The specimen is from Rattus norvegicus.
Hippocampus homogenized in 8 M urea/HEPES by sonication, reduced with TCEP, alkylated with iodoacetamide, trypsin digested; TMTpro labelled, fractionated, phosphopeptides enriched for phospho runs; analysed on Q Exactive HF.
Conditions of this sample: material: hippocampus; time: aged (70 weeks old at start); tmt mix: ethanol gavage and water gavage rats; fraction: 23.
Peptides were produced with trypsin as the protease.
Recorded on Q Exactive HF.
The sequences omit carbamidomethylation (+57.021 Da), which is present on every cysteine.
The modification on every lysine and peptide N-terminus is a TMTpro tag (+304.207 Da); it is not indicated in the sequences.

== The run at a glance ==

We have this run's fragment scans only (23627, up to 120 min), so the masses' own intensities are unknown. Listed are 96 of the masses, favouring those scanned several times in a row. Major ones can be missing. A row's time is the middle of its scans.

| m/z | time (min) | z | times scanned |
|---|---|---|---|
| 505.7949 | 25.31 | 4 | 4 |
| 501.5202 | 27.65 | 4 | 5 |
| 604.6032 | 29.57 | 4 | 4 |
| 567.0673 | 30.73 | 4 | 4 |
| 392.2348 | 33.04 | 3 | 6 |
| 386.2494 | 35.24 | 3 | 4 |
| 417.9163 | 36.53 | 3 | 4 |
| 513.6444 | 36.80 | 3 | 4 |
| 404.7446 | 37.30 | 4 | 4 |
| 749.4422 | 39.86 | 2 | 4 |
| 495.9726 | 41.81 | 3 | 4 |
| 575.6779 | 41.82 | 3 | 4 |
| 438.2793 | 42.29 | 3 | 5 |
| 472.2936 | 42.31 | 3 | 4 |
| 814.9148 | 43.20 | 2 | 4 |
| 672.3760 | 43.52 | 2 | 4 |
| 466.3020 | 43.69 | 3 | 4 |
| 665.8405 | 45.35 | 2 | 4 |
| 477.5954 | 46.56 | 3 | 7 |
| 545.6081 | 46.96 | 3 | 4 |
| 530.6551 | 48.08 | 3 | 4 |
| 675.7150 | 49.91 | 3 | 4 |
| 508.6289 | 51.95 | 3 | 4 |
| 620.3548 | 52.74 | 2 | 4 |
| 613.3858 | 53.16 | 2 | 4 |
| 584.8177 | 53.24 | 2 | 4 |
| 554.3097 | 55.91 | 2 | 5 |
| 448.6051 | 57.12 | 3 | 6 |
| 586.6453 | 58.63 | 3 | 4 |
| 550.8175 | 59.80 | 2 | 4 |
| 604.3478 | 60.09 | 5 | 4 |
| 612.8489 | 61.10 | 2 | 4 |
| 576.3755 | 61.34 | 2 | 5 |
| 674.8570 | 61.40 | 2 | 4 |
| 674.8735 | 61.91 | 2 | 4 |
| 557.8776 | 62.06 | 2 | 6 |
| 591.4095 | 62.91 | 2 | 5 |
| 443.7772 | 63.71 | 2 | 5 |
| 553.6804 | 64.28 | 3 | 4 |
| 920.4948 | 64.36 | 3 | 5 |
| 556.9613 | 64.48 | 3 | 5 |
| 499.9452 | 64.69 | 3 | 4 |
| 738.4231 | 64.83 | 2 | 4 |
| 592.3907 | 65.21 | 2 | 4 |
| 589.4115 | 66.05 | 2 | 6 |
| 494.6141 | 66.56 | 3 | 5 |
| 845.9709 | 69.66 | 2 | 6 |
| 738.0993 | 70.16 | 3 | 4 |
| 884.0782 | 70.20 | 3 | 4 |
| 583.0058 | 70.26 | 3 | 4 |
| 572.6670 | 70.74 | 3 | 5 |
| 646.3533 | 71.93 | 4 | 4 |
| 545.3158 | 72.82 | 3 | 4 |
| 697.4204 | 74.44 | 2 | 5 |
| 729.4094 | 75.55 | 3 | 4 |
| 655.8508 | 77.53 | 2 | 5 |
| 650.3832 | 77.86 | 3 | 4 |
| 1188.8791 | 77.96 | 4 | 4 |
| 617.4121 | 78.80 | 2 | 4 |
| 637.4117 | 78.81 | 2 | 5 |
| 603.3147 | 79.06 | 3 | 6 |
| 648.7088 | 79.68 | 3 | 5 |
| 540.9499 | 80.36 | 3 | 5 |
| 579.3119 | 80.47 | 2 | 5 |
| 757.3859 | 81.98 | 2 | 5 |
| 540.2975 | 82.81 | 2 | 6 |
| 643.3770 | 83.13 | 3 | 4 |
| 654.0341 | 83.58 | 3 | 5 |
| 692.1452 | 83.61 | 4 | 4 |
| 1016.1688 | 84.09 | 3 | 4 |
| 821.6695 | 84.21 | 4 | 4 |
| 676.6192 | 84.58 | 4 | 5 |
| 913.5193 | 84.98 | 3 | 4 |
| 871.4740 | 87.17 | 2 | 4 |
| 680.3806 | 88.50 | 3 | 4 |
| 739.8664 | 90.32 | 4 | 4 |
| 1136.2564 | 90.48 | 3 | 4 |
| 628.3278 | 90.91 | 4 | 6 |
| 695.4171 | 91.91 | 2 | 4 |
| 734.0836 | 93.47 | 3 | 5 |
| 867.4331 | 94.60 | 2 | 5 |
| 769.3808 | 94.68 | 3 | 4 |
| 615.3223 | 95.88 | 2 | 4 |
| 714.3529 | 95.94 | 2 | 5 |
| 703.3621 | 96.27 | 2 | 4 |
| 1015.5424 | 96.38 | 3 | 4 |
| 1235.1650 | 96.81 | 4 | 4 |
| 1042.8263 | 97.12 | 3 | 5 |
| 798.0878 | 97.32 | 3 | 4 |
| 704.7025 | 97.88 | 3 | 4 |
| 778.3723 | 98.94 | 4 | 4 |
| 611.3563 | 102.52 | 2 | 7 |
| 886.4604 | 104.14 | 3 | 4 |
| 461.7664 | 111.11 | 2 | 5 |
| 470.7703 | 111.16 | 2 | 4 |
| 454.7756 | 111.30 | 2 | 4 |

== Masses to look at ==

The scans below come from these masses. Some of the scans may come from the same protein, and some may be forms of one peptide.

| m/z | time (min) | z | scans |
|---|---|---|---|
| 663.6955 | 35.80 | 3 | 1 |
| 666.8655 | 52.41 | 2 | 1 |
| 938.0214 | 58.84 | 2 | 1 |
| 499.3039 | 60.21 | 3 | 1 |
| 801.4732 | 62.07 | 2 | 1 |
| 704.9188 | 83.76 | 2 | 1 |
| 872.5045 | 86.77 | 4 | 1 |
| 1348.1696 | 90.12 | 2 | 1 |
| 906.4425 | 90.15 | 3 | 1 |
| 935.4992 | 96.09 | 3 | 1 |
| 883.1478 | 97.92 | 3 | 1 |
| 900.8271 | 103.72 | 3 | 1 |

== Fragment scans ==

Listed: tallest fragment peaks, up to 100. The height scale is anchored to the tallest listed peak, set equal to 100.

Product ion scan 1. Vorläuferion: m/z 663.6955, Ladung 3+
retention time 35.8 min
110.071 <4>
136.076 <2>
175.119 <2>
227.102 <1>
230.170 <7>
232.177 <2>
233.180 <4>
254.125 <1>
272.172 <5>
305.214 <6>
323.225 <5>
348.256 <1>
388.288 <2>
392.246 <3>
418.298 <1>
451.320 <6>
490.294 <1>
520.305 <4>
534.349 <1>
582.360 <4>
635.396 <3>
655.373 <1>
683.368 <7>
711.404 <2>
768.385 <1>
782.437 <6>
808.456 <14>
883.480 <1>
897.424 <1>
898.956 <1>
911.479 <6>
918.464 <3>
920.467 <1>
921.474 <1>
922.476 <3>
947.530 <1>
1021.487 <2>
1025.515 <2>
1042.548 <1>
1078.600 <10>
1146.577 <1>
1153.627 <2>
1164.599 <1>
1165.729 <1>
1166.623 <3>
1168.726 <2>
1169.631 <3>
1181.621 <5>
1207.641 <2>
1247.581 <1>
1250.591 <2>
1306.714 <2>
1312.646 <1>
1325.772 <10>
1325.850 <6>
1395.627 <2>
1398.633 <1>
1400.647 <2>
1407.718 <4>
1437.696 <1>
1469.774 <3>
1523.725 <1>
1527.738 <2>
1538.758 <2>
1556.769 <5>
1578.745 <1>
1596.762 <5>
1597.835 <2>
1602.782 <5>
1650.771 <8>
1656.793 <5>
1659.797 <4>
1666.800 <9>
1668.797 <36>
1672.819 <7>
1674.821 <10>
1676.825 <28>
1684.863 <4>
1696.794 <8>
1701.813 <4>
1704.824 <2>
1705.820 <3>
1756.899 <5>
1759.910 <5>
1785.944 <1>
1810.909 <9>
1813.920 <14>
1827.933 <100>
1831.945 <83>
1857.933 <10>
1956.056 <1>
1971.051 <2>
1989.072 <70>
Peak annotations:
136.08  imm. Y
305.21  cleaved tag
392.25  b1+
451.32  y1+
520.31  b2+
582.36  y2+
655.37  a3+
683.37  b3+
711.40  y3+
782.44  b4+
808.46  y4+
883.48  a5+
911.48  b5+
947.53  y5-NH3+
1025.52  b6+
1078.60  y6+
1153.63  a7+
1164.60  b7-NH3+
1181.62  b7+
1207.64  y7+
1306.71  y8+
1407.72  b9+
1469.77  y9+
1538.76  b10+
1597.84  y10+
1989.07  precursor+
Hits: {"SQYVENRPEMK": "90%"}

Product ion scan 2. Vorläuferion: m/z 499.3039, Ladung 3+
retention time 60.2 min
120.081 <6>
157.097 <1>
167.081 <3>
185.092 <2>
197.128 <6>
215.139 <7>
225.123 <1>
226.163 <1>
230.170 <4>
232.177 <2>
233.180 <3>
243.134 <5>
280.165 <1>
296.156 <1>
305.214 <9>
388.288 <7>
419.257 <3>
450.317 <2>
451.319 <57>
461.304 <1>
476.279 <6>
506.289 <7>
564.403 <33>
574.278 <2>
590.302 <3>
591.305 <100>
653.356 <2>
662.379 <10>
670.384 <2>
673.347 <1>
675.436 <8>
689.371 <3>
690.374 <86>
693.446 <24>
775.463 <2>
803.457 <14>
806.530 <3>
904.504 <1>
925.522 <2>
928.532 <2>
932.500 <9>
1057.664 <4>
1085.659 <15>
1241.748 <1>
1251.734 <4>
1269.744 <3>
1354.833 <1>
Peak annotations:
215.14  IE-CO internal
225.12  IE-H2O internal
226.16  y1++
243.13  IE internal
305.21  cleaved tag
419.26  b1+
451.32  y1+
476.28  b2+
564.40  y2+
574.28  b3-NH3+
591.31  b3+
662.38  a4+
673.35  b4-NH3+
675.44  y3-H2O+
690.37  b4+
693.45  y3+
775.46  a5+
803.46  b5+
806.53  y4+
904.50  a6+
932.50  b6+
Hits: {"NGDVIELK": "99%"}

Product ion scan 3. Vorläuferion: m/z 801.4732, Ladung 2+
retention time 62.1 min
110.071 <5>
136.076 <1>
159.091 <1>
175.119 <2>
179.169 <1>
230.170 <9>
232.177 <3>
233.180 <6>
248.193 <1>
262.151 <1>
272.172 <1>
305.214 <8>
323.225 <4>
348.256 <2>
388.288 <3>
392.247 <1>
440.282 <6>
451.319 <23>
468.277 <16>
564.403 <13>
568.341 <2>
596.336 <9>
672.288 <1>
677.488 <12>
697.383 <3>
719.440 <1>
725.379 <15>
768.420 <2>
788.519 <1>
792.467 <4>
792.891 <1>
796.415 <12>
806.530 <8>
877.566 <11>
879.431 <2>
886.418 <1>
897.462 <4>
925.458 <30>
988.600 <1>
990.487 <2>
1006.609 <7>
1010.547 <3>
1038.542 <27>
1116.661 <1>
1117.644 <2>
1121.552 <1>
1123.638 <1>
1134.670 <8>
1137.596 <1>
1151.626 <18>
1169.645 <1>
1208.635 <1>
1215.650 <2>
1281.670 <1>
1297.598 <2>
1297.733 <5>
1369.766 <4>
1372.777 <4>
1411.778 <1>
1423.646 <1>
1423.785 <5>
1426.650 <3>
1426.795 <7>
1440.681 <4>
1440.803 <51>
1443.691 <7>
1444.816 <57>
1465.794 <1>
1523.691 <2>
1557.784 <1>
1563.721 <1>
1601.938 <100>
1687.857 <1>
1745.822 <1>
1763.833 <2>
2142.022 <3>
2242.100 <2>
Peak annotations:
136.08  imm. Y
305.21  cleaved tag
440.28  a1+
451.32  y1+
468.28  b1+
564.40  y2+
568.34  a2+
596.34  b2+
677.49  y3+
697.38  a3+
725.38  b3+
768.42  a4+
788.52  y4-H2O+
792.47  precursor-H2O++
796.42  b4+
806.53  y4+
877.57  y5+
897.46  a5+
925.46  b5+
988.60  y6-H2O+
1006.61  y6+
1010.55  a6+
1038.54  b6+
1116.66  y7-H2O+
1117.64  y7-NH3+
1123.64  a7+
1134.67  y7+
1151.63  b7+
1601.94  precursor+
Hits: {"YQEAELLK": "99%"}

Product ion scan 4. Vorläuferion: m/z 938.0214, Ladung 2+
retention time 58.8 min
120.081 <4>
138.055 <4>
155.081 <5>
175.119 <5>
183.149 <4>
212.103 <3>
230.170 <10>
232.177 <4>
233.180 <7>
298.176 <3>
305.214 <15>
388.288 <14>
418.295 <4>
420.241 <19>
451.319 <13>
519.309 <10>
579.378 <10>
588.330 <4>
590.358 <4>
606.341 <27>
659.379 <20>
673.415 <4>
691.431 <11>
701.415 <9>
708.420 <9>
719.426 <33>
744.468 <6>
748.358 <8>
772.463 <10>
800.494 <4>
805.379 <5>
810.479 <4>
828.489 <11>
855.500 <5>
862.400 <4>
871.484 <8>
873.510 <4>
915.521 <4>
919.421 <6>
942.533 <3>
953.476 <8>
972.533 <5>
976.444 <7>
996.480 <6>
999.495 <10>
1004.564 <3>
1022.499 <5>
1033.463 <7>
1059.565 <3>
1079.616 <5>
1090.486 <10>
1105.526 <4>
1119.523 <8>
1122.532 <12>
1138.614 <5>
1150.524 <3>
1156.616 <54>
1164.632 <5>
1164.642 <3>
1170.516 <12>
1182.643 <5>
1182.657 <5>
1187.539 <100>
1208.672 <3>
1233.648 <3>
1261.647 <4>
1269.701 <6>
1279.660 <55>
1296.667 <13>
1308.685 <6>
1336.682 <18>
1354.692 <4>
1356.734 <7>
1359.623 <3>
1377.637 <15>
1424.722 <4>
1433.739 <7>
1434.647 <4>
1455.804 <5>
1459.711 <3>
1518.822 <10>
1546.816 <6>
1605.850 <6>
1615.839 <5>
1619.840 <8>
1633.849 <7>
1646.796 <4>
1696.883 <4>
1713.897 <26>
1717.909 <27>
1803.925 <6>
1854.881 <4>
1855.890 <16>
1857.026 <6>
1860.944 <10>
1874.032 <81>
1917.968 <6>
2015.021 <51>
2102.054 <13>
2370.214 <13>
Peak annotations:
298.18  SLP internal
305.21  cleaved tag
420.24  b1+
451.32  y1+
519.31  b2+
579.38  y2+
588.33  b3-H2O+
606.34  b3+
691.43  a4+
701.42  b4-H2O+
708.42  y3+
719.43  b4+
871.48  y4+
972.53  y5+
1004.56  b7+
1059.57  y6+
1138.61  y7-H2O+
1156.62  y7+
1269.70  y8+
1296.67  b9+
1356.73  y9+
1424.72  b10+
1455.80  y10+
Hits: {"DVSLPSTYEQK": "99%"}

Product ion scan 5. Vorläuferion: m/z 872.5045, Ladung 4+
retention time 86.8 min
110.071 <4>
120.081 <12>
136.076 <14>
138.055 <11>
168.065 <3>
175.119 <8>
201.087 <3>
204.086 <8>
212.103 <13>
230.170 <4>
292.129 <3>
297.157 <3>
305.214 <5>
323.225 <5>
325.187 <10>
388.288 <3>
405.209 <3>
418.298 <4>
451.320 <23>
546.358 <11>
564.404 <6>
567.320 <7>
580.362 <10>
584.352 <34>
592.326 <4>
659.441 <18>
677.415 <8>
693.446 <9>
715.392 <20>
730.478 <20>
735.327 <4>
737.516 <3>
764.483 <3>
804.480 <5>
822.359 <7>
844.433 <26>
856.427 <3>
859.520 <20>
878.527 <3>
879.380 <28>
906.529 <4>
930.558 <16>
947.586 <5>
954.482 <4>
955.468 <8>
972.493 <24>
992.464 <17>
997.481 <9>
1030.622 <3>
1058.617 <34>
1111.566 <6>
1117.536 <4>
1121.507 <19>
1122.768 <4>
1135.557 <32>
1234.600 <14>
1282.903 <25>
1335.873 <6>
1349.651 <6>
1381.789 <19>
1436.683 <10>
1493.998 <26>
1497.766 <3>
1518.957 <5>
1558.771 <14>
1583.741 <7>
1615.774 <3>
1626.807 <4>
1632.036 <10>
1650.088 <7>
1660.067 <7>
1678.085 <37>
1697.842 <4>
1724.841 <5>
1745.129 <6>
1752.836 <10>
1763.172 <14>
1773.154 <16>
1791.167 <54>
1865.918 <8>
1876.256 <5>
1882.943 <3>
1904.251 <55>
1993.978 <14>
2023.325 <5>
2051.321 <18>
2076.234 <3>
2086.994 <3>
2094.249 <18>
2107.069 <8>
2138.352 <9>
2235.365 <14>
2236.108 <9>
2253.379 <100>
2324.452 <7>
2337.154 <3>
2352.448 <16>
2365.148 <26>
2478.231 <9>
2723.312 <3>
Peak annotations:
120.08  imm. F
136.08  imm. Y
175.12  y1+
212.10  PN internal
292.13  YQ internal
297.16  PAQ internal
305.21  cleaved tag
567.32  y5-NH3+
584.35  y5+
715.39  y6+
737.52  b1+
844.43  y7+
954.48  y8-H2O+
955.47  y8-NH3+
972.49  y8+
1117.54  y9-H2O+
1135.56  y9+
1282.90  b3+
1349.65  y11+
1436.68  y12+
1494.00  b5+
1583.74  y13+
1650.09  a7+
1660.07  b7-H2O+
1678.09  b7+
1763.17  a8+
1773.15  b8-H2O+
1791.17  b8+
1876.26  a9+
1904.25  b9+
2023.33  a10+
2051.32  b10+
2138.35  b11+
2235.37  b12-H2O+
2253.38  b12+
2324.45  a13+
2352.45  b13+
Hits: {"KLKPNPSLLFSDVYQEMPAQLR": "99%"}

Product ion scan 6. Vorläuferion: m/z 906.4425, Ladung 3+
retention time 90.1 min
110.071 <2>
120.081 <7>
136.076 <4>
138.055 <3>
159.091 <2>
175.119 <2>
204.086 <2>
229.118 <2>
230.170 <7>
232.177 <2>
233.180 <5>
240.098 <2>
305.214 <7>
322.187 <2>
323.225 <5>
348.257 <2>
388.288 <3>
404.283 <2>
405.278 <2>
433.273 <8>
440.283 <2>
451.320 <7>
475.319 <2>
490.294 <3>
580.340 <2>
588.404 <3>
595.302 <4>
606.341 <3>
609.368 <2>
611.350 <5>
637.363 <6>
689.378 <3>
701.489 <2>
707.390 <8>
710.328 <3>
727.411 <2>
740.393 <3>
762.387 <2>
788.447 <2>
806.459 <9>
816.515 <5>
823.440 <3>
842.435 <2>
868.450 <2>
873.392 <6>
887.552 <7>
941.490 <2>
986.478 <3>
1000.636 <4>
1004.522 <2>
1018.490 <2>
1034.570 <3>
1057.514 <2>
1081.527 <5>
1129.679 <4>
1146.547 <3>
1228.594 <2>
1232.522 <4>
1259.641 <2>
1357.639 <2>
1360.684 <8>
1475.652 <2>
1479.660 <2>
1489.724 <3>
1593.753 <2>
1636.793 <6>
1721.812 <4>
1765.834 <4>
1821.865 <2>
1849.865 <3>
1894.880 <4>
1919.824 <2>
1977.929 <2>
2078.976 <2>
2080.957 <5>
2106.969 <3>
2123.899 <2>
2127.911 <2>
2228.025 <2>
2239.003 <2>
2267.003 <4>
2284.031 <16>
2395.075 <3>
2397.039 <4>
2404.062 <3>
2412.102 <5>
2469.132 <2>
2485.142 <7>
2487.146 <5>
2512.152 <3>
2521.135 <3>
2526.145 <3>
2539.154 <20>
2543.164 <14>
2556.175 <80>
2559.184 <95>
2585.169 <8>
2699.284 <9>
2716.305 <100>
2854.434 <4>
Peak annotations: none made
Hits: no peptide assigned

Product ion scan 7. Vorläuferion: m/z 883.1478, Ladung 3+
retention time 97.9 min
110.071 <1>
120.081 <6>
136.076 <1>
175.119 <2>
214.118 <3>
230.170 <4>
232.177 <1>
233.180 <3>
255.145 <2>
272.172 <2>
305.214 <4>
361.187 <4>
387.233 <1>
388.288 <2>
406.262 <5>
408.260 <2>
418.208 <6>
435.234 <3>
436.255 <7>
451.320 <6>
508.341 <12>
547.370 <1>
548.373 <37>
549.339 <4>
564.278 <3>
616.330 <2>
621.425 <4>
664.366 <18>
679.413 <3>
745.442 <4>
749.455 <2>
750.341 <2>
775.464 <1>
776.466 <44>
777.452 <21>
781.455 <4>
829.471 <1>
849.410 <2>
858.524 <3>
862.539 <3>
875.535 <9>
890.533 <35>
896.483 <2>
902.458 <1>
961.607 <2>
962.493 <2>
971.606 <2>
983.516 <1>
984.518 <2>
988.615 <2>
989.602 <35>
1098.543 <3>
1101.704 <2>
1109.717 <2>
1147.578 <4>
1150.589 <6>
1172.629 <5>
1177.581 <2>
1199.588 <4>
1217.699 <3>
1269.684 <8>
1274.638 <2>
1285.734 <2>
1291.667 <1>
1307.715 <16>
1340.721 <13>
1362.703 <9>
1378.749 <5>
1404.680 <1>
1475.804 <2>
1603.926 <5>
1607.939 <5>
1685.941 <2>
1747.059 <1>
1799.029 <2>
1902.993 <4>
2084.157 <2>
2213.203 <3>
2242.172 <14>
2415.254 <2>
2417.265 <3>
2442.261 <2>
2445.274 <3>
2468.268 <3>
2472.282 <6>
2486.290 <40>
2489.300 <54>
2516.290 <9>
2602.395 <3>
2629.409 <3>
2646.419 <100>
Peak annotations:
136.08  imm. Y
175.12  y1+
255.15  y2-NH3+
272.17  y2+
305.21  cleaved tag
406.26  b1+
418.21  y3-NH3+
435.23  y3+
564.28  y4+
745.44  b4+
750.34  y6+
849.41  y7+
858.52  b5+
962.49  y8+
971.61  b6+
1172.63  y10+
1269.68  y11+
1307.72  b9+
1340.72  y12+
1378.75  b10+
1475.80  b11+
1685.94  b13+
1799.03  b14+
1902.99  y17+
2084.16  b17+
2213.20  b18+
2242.17  y20+
Hits: {"TPIEILQADAPPIIVGEEYPR with a sodium ion in place of a proton (+21.982 Da) (unlocalised)": "90%"}

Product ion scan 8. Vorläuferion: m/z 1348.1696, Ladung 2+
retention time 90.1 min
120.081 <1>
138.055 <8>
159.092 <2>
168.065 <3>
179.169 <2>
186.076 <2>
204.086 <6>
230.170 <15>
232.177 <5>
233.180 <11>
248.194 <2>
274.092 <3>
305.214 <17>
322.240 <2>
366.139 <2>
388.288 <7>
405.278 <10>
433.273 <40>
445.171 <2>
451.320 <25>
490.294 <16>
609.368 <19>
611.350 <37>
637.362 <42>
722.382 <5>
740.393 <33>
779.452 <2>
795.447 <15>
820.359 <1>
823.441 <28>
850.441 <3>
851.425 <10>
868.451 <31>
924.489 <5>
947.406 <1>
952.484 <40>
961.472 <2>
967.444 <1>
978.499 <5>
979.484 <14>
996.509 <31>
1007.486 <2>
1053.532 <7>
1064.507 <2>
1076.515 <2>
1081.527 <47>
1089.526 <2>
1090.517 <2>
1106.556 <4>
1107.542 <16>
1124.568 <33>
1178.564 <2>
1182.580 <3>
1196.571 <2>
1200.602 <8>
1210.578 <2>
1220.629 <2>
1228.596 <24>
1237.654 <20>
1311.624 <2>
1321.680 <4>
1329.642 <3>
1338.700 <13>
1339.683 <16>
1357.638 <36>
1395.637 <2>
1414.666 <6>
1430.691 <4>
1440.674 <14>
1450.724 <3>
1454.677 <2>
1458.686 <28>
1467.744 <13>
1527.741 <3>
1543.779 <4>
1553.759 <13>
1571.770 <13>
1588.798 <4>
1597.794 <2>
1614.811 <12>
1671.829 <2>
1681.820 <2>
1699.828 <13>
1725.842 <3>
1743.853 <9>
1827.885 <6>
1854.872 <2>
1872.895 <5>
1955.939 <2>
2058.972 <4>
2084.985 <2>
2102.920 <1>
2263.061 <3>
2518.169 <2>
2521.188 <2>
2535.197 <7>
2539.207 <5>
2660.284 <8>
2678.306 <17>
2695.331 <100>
Peak annotations:
120.08  imm. F
159.09  imm. W
305.21  cleaved tag
405.28  a1+
433.27  b1+
445.17  WEE internal
451.32  y1+
490.29  b2+
609.37  a3+
611.35  y2+
637.36  b3+
722.38  y3-H2O+
740.39  y3+
795.45  a4+
823.44  b4+
850.44  y4-H2O+
851.43  y4-NH3+
868.45  y4+
924.49  a5+
952.48  b5+
978.50  y5-H2O+
979.48  y5-NH3+
996.51  y5+
1053.53  a6+
1064.51  b6-NH3+
1081.53  b6+
1106.56  y6-H2O+
1107.54  y6-NH3+
1124.57  y6+
1200.60  a7+
1210.58  b7-H2O+
1220.63  y7-NH3+
1228.60  b7+
1237.65  y7+
1321.68  y8-NH3+
1329.64  a8+
1338.70  y8+
1357.64  b8+
1430.69  a9+
1440.67  b9-H2O+
1450.72  y9-NH3+
1458.69  b9+
1467.74  y9+
1543.78  a10+
1553.76  b10-H2O+
1571.77  b10+
1597.79  y10-NH3+
1614.81  y10+
1671.83  a11+
1681.82  b11-H2O+
1699.83  b11+
1725.84  y11-H2O+
1743.85  y11+
1827.89  b12+
1854.87  y12-H2O+
1872.90  y12+
1955.94  b13+
2058.97  y13+
2084.99  b14+
2263.06  y15+
2695.33  precursor+
Hits: {"QGFWEEFETLQQQECK": "99%"}

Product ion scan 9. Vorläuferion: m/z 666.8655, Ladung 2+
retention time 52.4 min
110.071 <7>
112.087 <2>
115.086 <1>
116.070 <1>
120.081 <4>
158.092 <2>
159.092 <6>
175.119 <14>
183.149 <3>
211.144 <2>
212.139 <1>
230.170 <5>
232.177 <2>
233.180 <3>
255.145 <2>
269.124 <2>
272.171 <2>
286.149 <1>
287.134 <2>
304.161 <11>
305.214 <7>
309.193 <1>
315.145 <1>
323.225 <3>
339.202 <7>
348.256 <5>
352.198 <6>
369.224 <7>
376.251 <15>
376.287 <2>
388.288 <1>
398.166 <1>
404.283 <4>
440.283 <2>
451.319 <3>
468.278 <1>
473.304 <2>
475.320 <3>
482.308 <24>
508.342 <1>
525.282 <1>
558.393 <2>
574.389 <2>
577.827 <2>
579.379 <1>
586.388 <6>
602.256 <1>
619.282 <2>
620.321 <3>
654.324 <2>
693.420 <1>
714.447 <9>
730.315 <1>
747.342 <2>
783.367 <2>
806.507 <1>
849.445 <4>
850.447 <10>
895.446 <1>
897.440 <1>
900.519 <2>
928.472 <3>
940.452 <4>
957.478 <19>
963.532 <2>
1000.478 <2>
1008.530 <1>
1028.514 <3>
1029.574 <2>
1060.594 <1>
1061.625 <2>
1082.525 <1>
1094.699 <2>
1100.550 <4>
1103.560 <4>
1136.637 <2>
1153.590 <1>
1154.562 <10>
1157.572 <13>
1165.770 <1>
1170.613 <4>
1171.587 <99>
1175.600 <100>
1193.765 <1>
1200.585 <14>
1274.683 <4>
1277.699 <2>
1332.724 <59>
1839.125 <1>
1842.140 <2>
Peak annotations:
112.09  imm. R-NH3
158.09  y1-NH3+
159.09  imm. W
175.12  y1+
286.15  y2-H2O+
287.13  y2-NH3+
304.16  y2+
305.21  cleaved tag
348.26  a1+
376.25  b1+
473.30  b2+
558.39  a3+
586.39  b3+
602.26  y4-NH3+
619.28  y4+
714.45  b4+
730.32  y5-NH3+
747.34  y5+
900.52  b5+
940.45  y7-NH3+
957.48  y7+
1029.57  b6+
1332.72  precursor+
Hits: {"APIQWEER": "99%"}

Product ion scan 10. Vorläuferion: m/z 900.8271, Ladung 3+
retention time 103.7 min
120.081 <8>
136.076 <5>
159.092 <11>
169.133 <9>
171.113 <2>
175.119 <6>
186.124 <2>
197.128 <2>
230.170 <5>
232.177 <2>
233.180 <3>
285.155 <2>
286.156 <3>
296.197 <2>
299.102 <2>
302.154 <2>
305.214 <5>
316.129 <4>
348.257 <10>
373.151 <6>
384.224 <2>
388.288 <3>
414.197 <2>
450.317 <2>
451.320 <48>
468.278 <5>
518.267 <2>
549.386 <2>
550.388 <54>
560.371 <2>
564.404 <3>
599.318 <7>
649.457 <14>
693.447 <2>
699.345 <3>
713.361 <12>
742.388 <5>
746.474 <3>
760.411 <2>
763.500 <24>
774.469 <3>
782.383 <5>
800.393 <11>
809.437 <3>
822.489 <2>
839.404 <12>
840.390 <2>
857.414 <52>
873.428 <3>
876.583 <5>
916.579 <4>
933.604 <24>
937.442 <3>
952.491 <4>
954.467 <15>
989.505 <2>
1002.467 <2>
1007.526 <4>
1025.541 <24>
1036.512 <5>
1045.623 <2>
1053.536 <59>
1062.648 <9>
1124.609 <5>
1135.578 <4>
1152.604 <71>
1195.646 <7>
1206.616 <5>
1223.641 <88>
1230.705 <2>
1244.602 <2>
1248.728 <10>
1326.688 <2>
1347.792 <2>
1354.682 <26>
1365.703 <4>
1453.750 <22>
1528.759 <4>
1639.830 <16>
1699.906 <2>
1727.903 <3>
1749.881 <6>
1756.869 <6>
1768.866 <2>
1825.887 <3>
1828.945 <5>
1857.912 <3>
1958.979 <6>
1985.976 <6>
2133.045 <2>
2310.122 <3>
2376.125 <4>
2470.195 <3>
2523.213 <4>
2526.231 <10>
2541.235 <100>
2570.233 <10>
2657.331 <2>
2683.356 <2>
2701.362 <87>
Peak annotations: none made
Hits: unidentified

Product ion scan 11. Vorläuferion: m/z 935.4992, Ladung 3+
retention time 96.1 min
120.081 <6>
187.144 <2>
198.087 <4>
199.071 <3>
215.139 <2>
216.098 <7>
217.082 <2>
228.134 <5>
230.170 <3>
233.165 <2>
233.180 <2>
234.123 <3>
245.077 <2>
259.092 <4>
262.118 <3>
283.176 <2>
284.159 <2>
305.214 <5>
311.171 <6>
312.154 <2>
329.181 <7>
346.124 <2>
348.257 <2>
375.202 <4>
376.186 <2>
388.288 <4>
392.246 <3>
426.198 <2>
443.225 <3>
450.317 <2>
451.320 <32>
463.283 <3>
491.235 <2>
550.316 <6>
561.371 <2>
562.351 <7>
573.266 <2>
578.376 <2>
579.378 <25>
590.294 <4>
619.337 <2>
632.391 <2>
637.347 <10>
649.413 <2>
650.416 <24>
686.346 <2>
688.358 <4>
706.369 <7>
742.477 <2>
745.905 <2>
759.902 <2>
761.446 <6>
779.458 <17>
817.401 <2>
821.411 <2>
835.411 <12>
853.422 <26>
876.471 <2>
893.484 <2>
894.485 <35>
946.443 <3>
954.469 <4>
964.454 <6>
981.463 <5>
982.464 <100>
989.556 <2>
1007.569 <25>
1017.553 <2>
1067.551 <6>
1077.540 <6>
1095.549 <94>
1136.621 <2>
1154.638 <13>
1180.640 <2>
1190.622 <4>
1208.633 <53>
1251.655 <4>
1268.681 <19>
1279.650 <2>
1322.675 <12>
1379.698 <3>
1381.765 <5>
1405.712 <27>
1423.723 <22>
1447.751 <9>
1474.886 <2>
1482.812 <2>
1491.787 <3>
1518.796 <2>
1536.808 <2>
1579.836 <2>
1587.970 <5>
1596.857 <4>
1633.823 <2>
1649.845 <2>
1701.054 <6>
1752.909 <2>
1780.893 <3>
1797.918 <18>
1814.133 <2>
Peak annotations:
120.08  imm. F
187.14  TL-CO internal
198.09  NT-H2O internal
199.07  SE-H2O internal
215.14  TL internal
216.10  NT internal
217.08  SE internal
228.13  IN internal
234.12  NF-CO internal
245.08  DE internal
259.09  EE internal
262.12  NF internal
305.21  cleaved tag
311.17  INT-H2O internal
329.18  INT internal
346.12  SEE internal
375.20  LNF internal
376.19  FLD internal
392.25  b1+
443.23  NTLN internal
451.32  y1+
463.28  b2+
550.32  b3+
561.37  y2-H2O+
562.35  y2-NH3+
579.38  y2+
619.34  b4-H2O+
637.35  b4+
650.42  y3+
706.37  b5-H2O+
761.45  y4-H2O+
779.46  y4+
835.41  b6-H2O+
853.42  b6+
876.47  y5-H2O+
894.49  y5+
954.47  a7+
964.45  b7-H2O+
982.46  b7+
989.56  y6-H2O+
1007.57  y6+
1067.55  a8+
1077.54  b8-H2O+
1095.55  b8+
1136.62  y7-H2O+
1154.64  y7+
1180.64  a9+
1190.62  b9-H2O+
1208.63  b9+
1251.66  y8-NH3+
1268.68  y8+
1322.68  b10+
1381.77  y9+
1405.71  b11-H2O+
1423.72  b11+
1482.81  y10+
1518.80  b12-H2O+
1536.81  b12+
1579.84  y11-NH3+
1596.86  y11+
1633.82  b13-NH3+
1780.89  b14-NH3+
1797.92  b14+
Hits: {"SASSSEELINTLNFLDEAQK": "99%"}

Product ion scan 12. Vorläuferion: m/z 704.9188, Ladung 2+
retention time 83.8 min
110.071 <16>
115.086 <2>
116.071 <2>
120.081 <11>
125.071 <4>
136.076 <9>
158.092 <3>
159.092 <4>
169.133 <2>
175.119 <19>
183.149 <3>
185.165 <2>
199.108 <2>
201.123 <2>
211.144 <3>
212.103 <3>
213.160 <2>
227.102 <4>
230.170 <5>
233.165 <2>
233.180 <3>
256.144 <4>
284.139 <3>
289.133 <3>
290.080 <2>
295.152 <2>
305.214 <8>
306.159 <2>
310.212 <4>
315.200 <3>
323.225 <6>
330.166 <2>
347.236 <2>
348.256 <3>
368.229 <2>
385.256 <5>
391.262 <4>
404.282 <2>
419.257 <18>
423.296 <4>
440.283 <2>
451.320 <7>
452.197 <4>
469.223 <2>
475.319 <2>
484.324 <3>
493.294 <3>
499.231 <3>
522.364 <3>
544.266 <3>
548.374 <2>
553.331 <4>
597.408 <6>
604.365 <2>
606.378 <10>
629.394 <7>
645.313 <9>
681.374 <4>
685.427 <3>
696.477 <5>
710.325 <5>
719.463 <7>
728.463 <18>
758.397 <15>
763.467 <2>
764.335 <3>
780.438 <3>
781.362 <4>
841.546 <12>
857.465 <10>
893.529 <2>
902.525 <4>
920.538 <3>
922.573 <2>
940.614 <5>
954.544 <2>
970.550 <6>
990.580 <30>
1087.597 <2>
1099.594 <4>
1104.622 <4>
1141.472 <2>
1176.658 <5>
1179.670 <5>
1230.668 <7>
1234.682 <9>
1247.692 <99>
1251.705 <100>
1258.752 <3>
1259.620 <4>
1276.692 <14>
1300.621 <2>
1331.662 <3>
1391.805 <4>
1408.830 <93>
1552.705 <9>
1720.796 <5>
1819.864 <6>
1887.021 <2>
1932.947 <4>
Peak annotations:
136.08  imm. Y
158.09  y1-NH3+
175.12  y1+
289.13  y2-NH3+
305.21  cleaved tag
306.16  y2+
391.26  a1+
419.26  b1+
452.20  y3-NH3+
469.22  y3+
629.39  b3+
681.37  y5+
728.46  b4+
780.44  y6+
841.55  b5+
893.53  y7+
940.61  b6+
990.58  y8+
1408.83  precursor+
Hits: {"NPLVLVYMR": "99%"}

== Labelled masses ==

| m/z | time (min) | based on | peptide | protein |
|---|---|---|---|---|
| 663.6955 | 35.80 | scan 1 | SQYVENRPEMK | Ehbp1 |
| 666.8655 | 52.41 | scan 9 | APIQWEER | Idh3a |
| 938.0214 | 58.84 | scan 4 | DVSLPSTYEQK | Ehbp1 |
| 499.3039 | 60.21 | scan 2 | NGDVIELK | Ptpn11 |
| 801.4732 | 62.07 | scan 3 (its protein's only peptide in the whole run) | YQEAELLK | Stmn4 (rests on one peptide) |
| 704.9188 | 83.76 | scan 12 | NPLVLVYMR | Otud6b |
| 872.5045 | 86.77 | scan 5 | KLKPNPSLLFSDVYQEMPAQLR | Bckdha |
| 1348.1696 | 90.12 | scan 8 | QGFWEEFETLQQQECK | Ptpn11 |
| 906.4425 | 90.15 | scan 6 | no label | - |
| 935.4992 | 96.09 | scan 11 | SASSSEELINTLNFLDEAQK | Ehbp1 |
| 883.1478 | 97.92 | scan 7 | TPIEILQADAPPIIVGEEYPR with a sodium ion in place of a proton (+21.982 Da) (unlocalised) | Otud6b |
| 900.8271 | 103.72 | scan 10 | no label | - |

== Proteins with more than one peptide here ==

- Scans 1, 4 and 11: 3 peptides of EH domain binding protein 1 (Ehbp1, F1LVX2). These scans cover residues 241-260, 711-721 and 1020-1030 of its 1227 residues.
- Scans 2 and 8: 2 peptides of Tyrosine-protein phosphatase non-receptor type 11 (Ptpn11, P41499). These scans cover residues 92-99 and 245-260 of its 593 residues.
- Scans 7 and 12: 2 peptides of ubiquitinyl hydrolase 1 (Otud6b, A0A1W2Q6D9). These scans cover residues 271-300 of its 333 residues.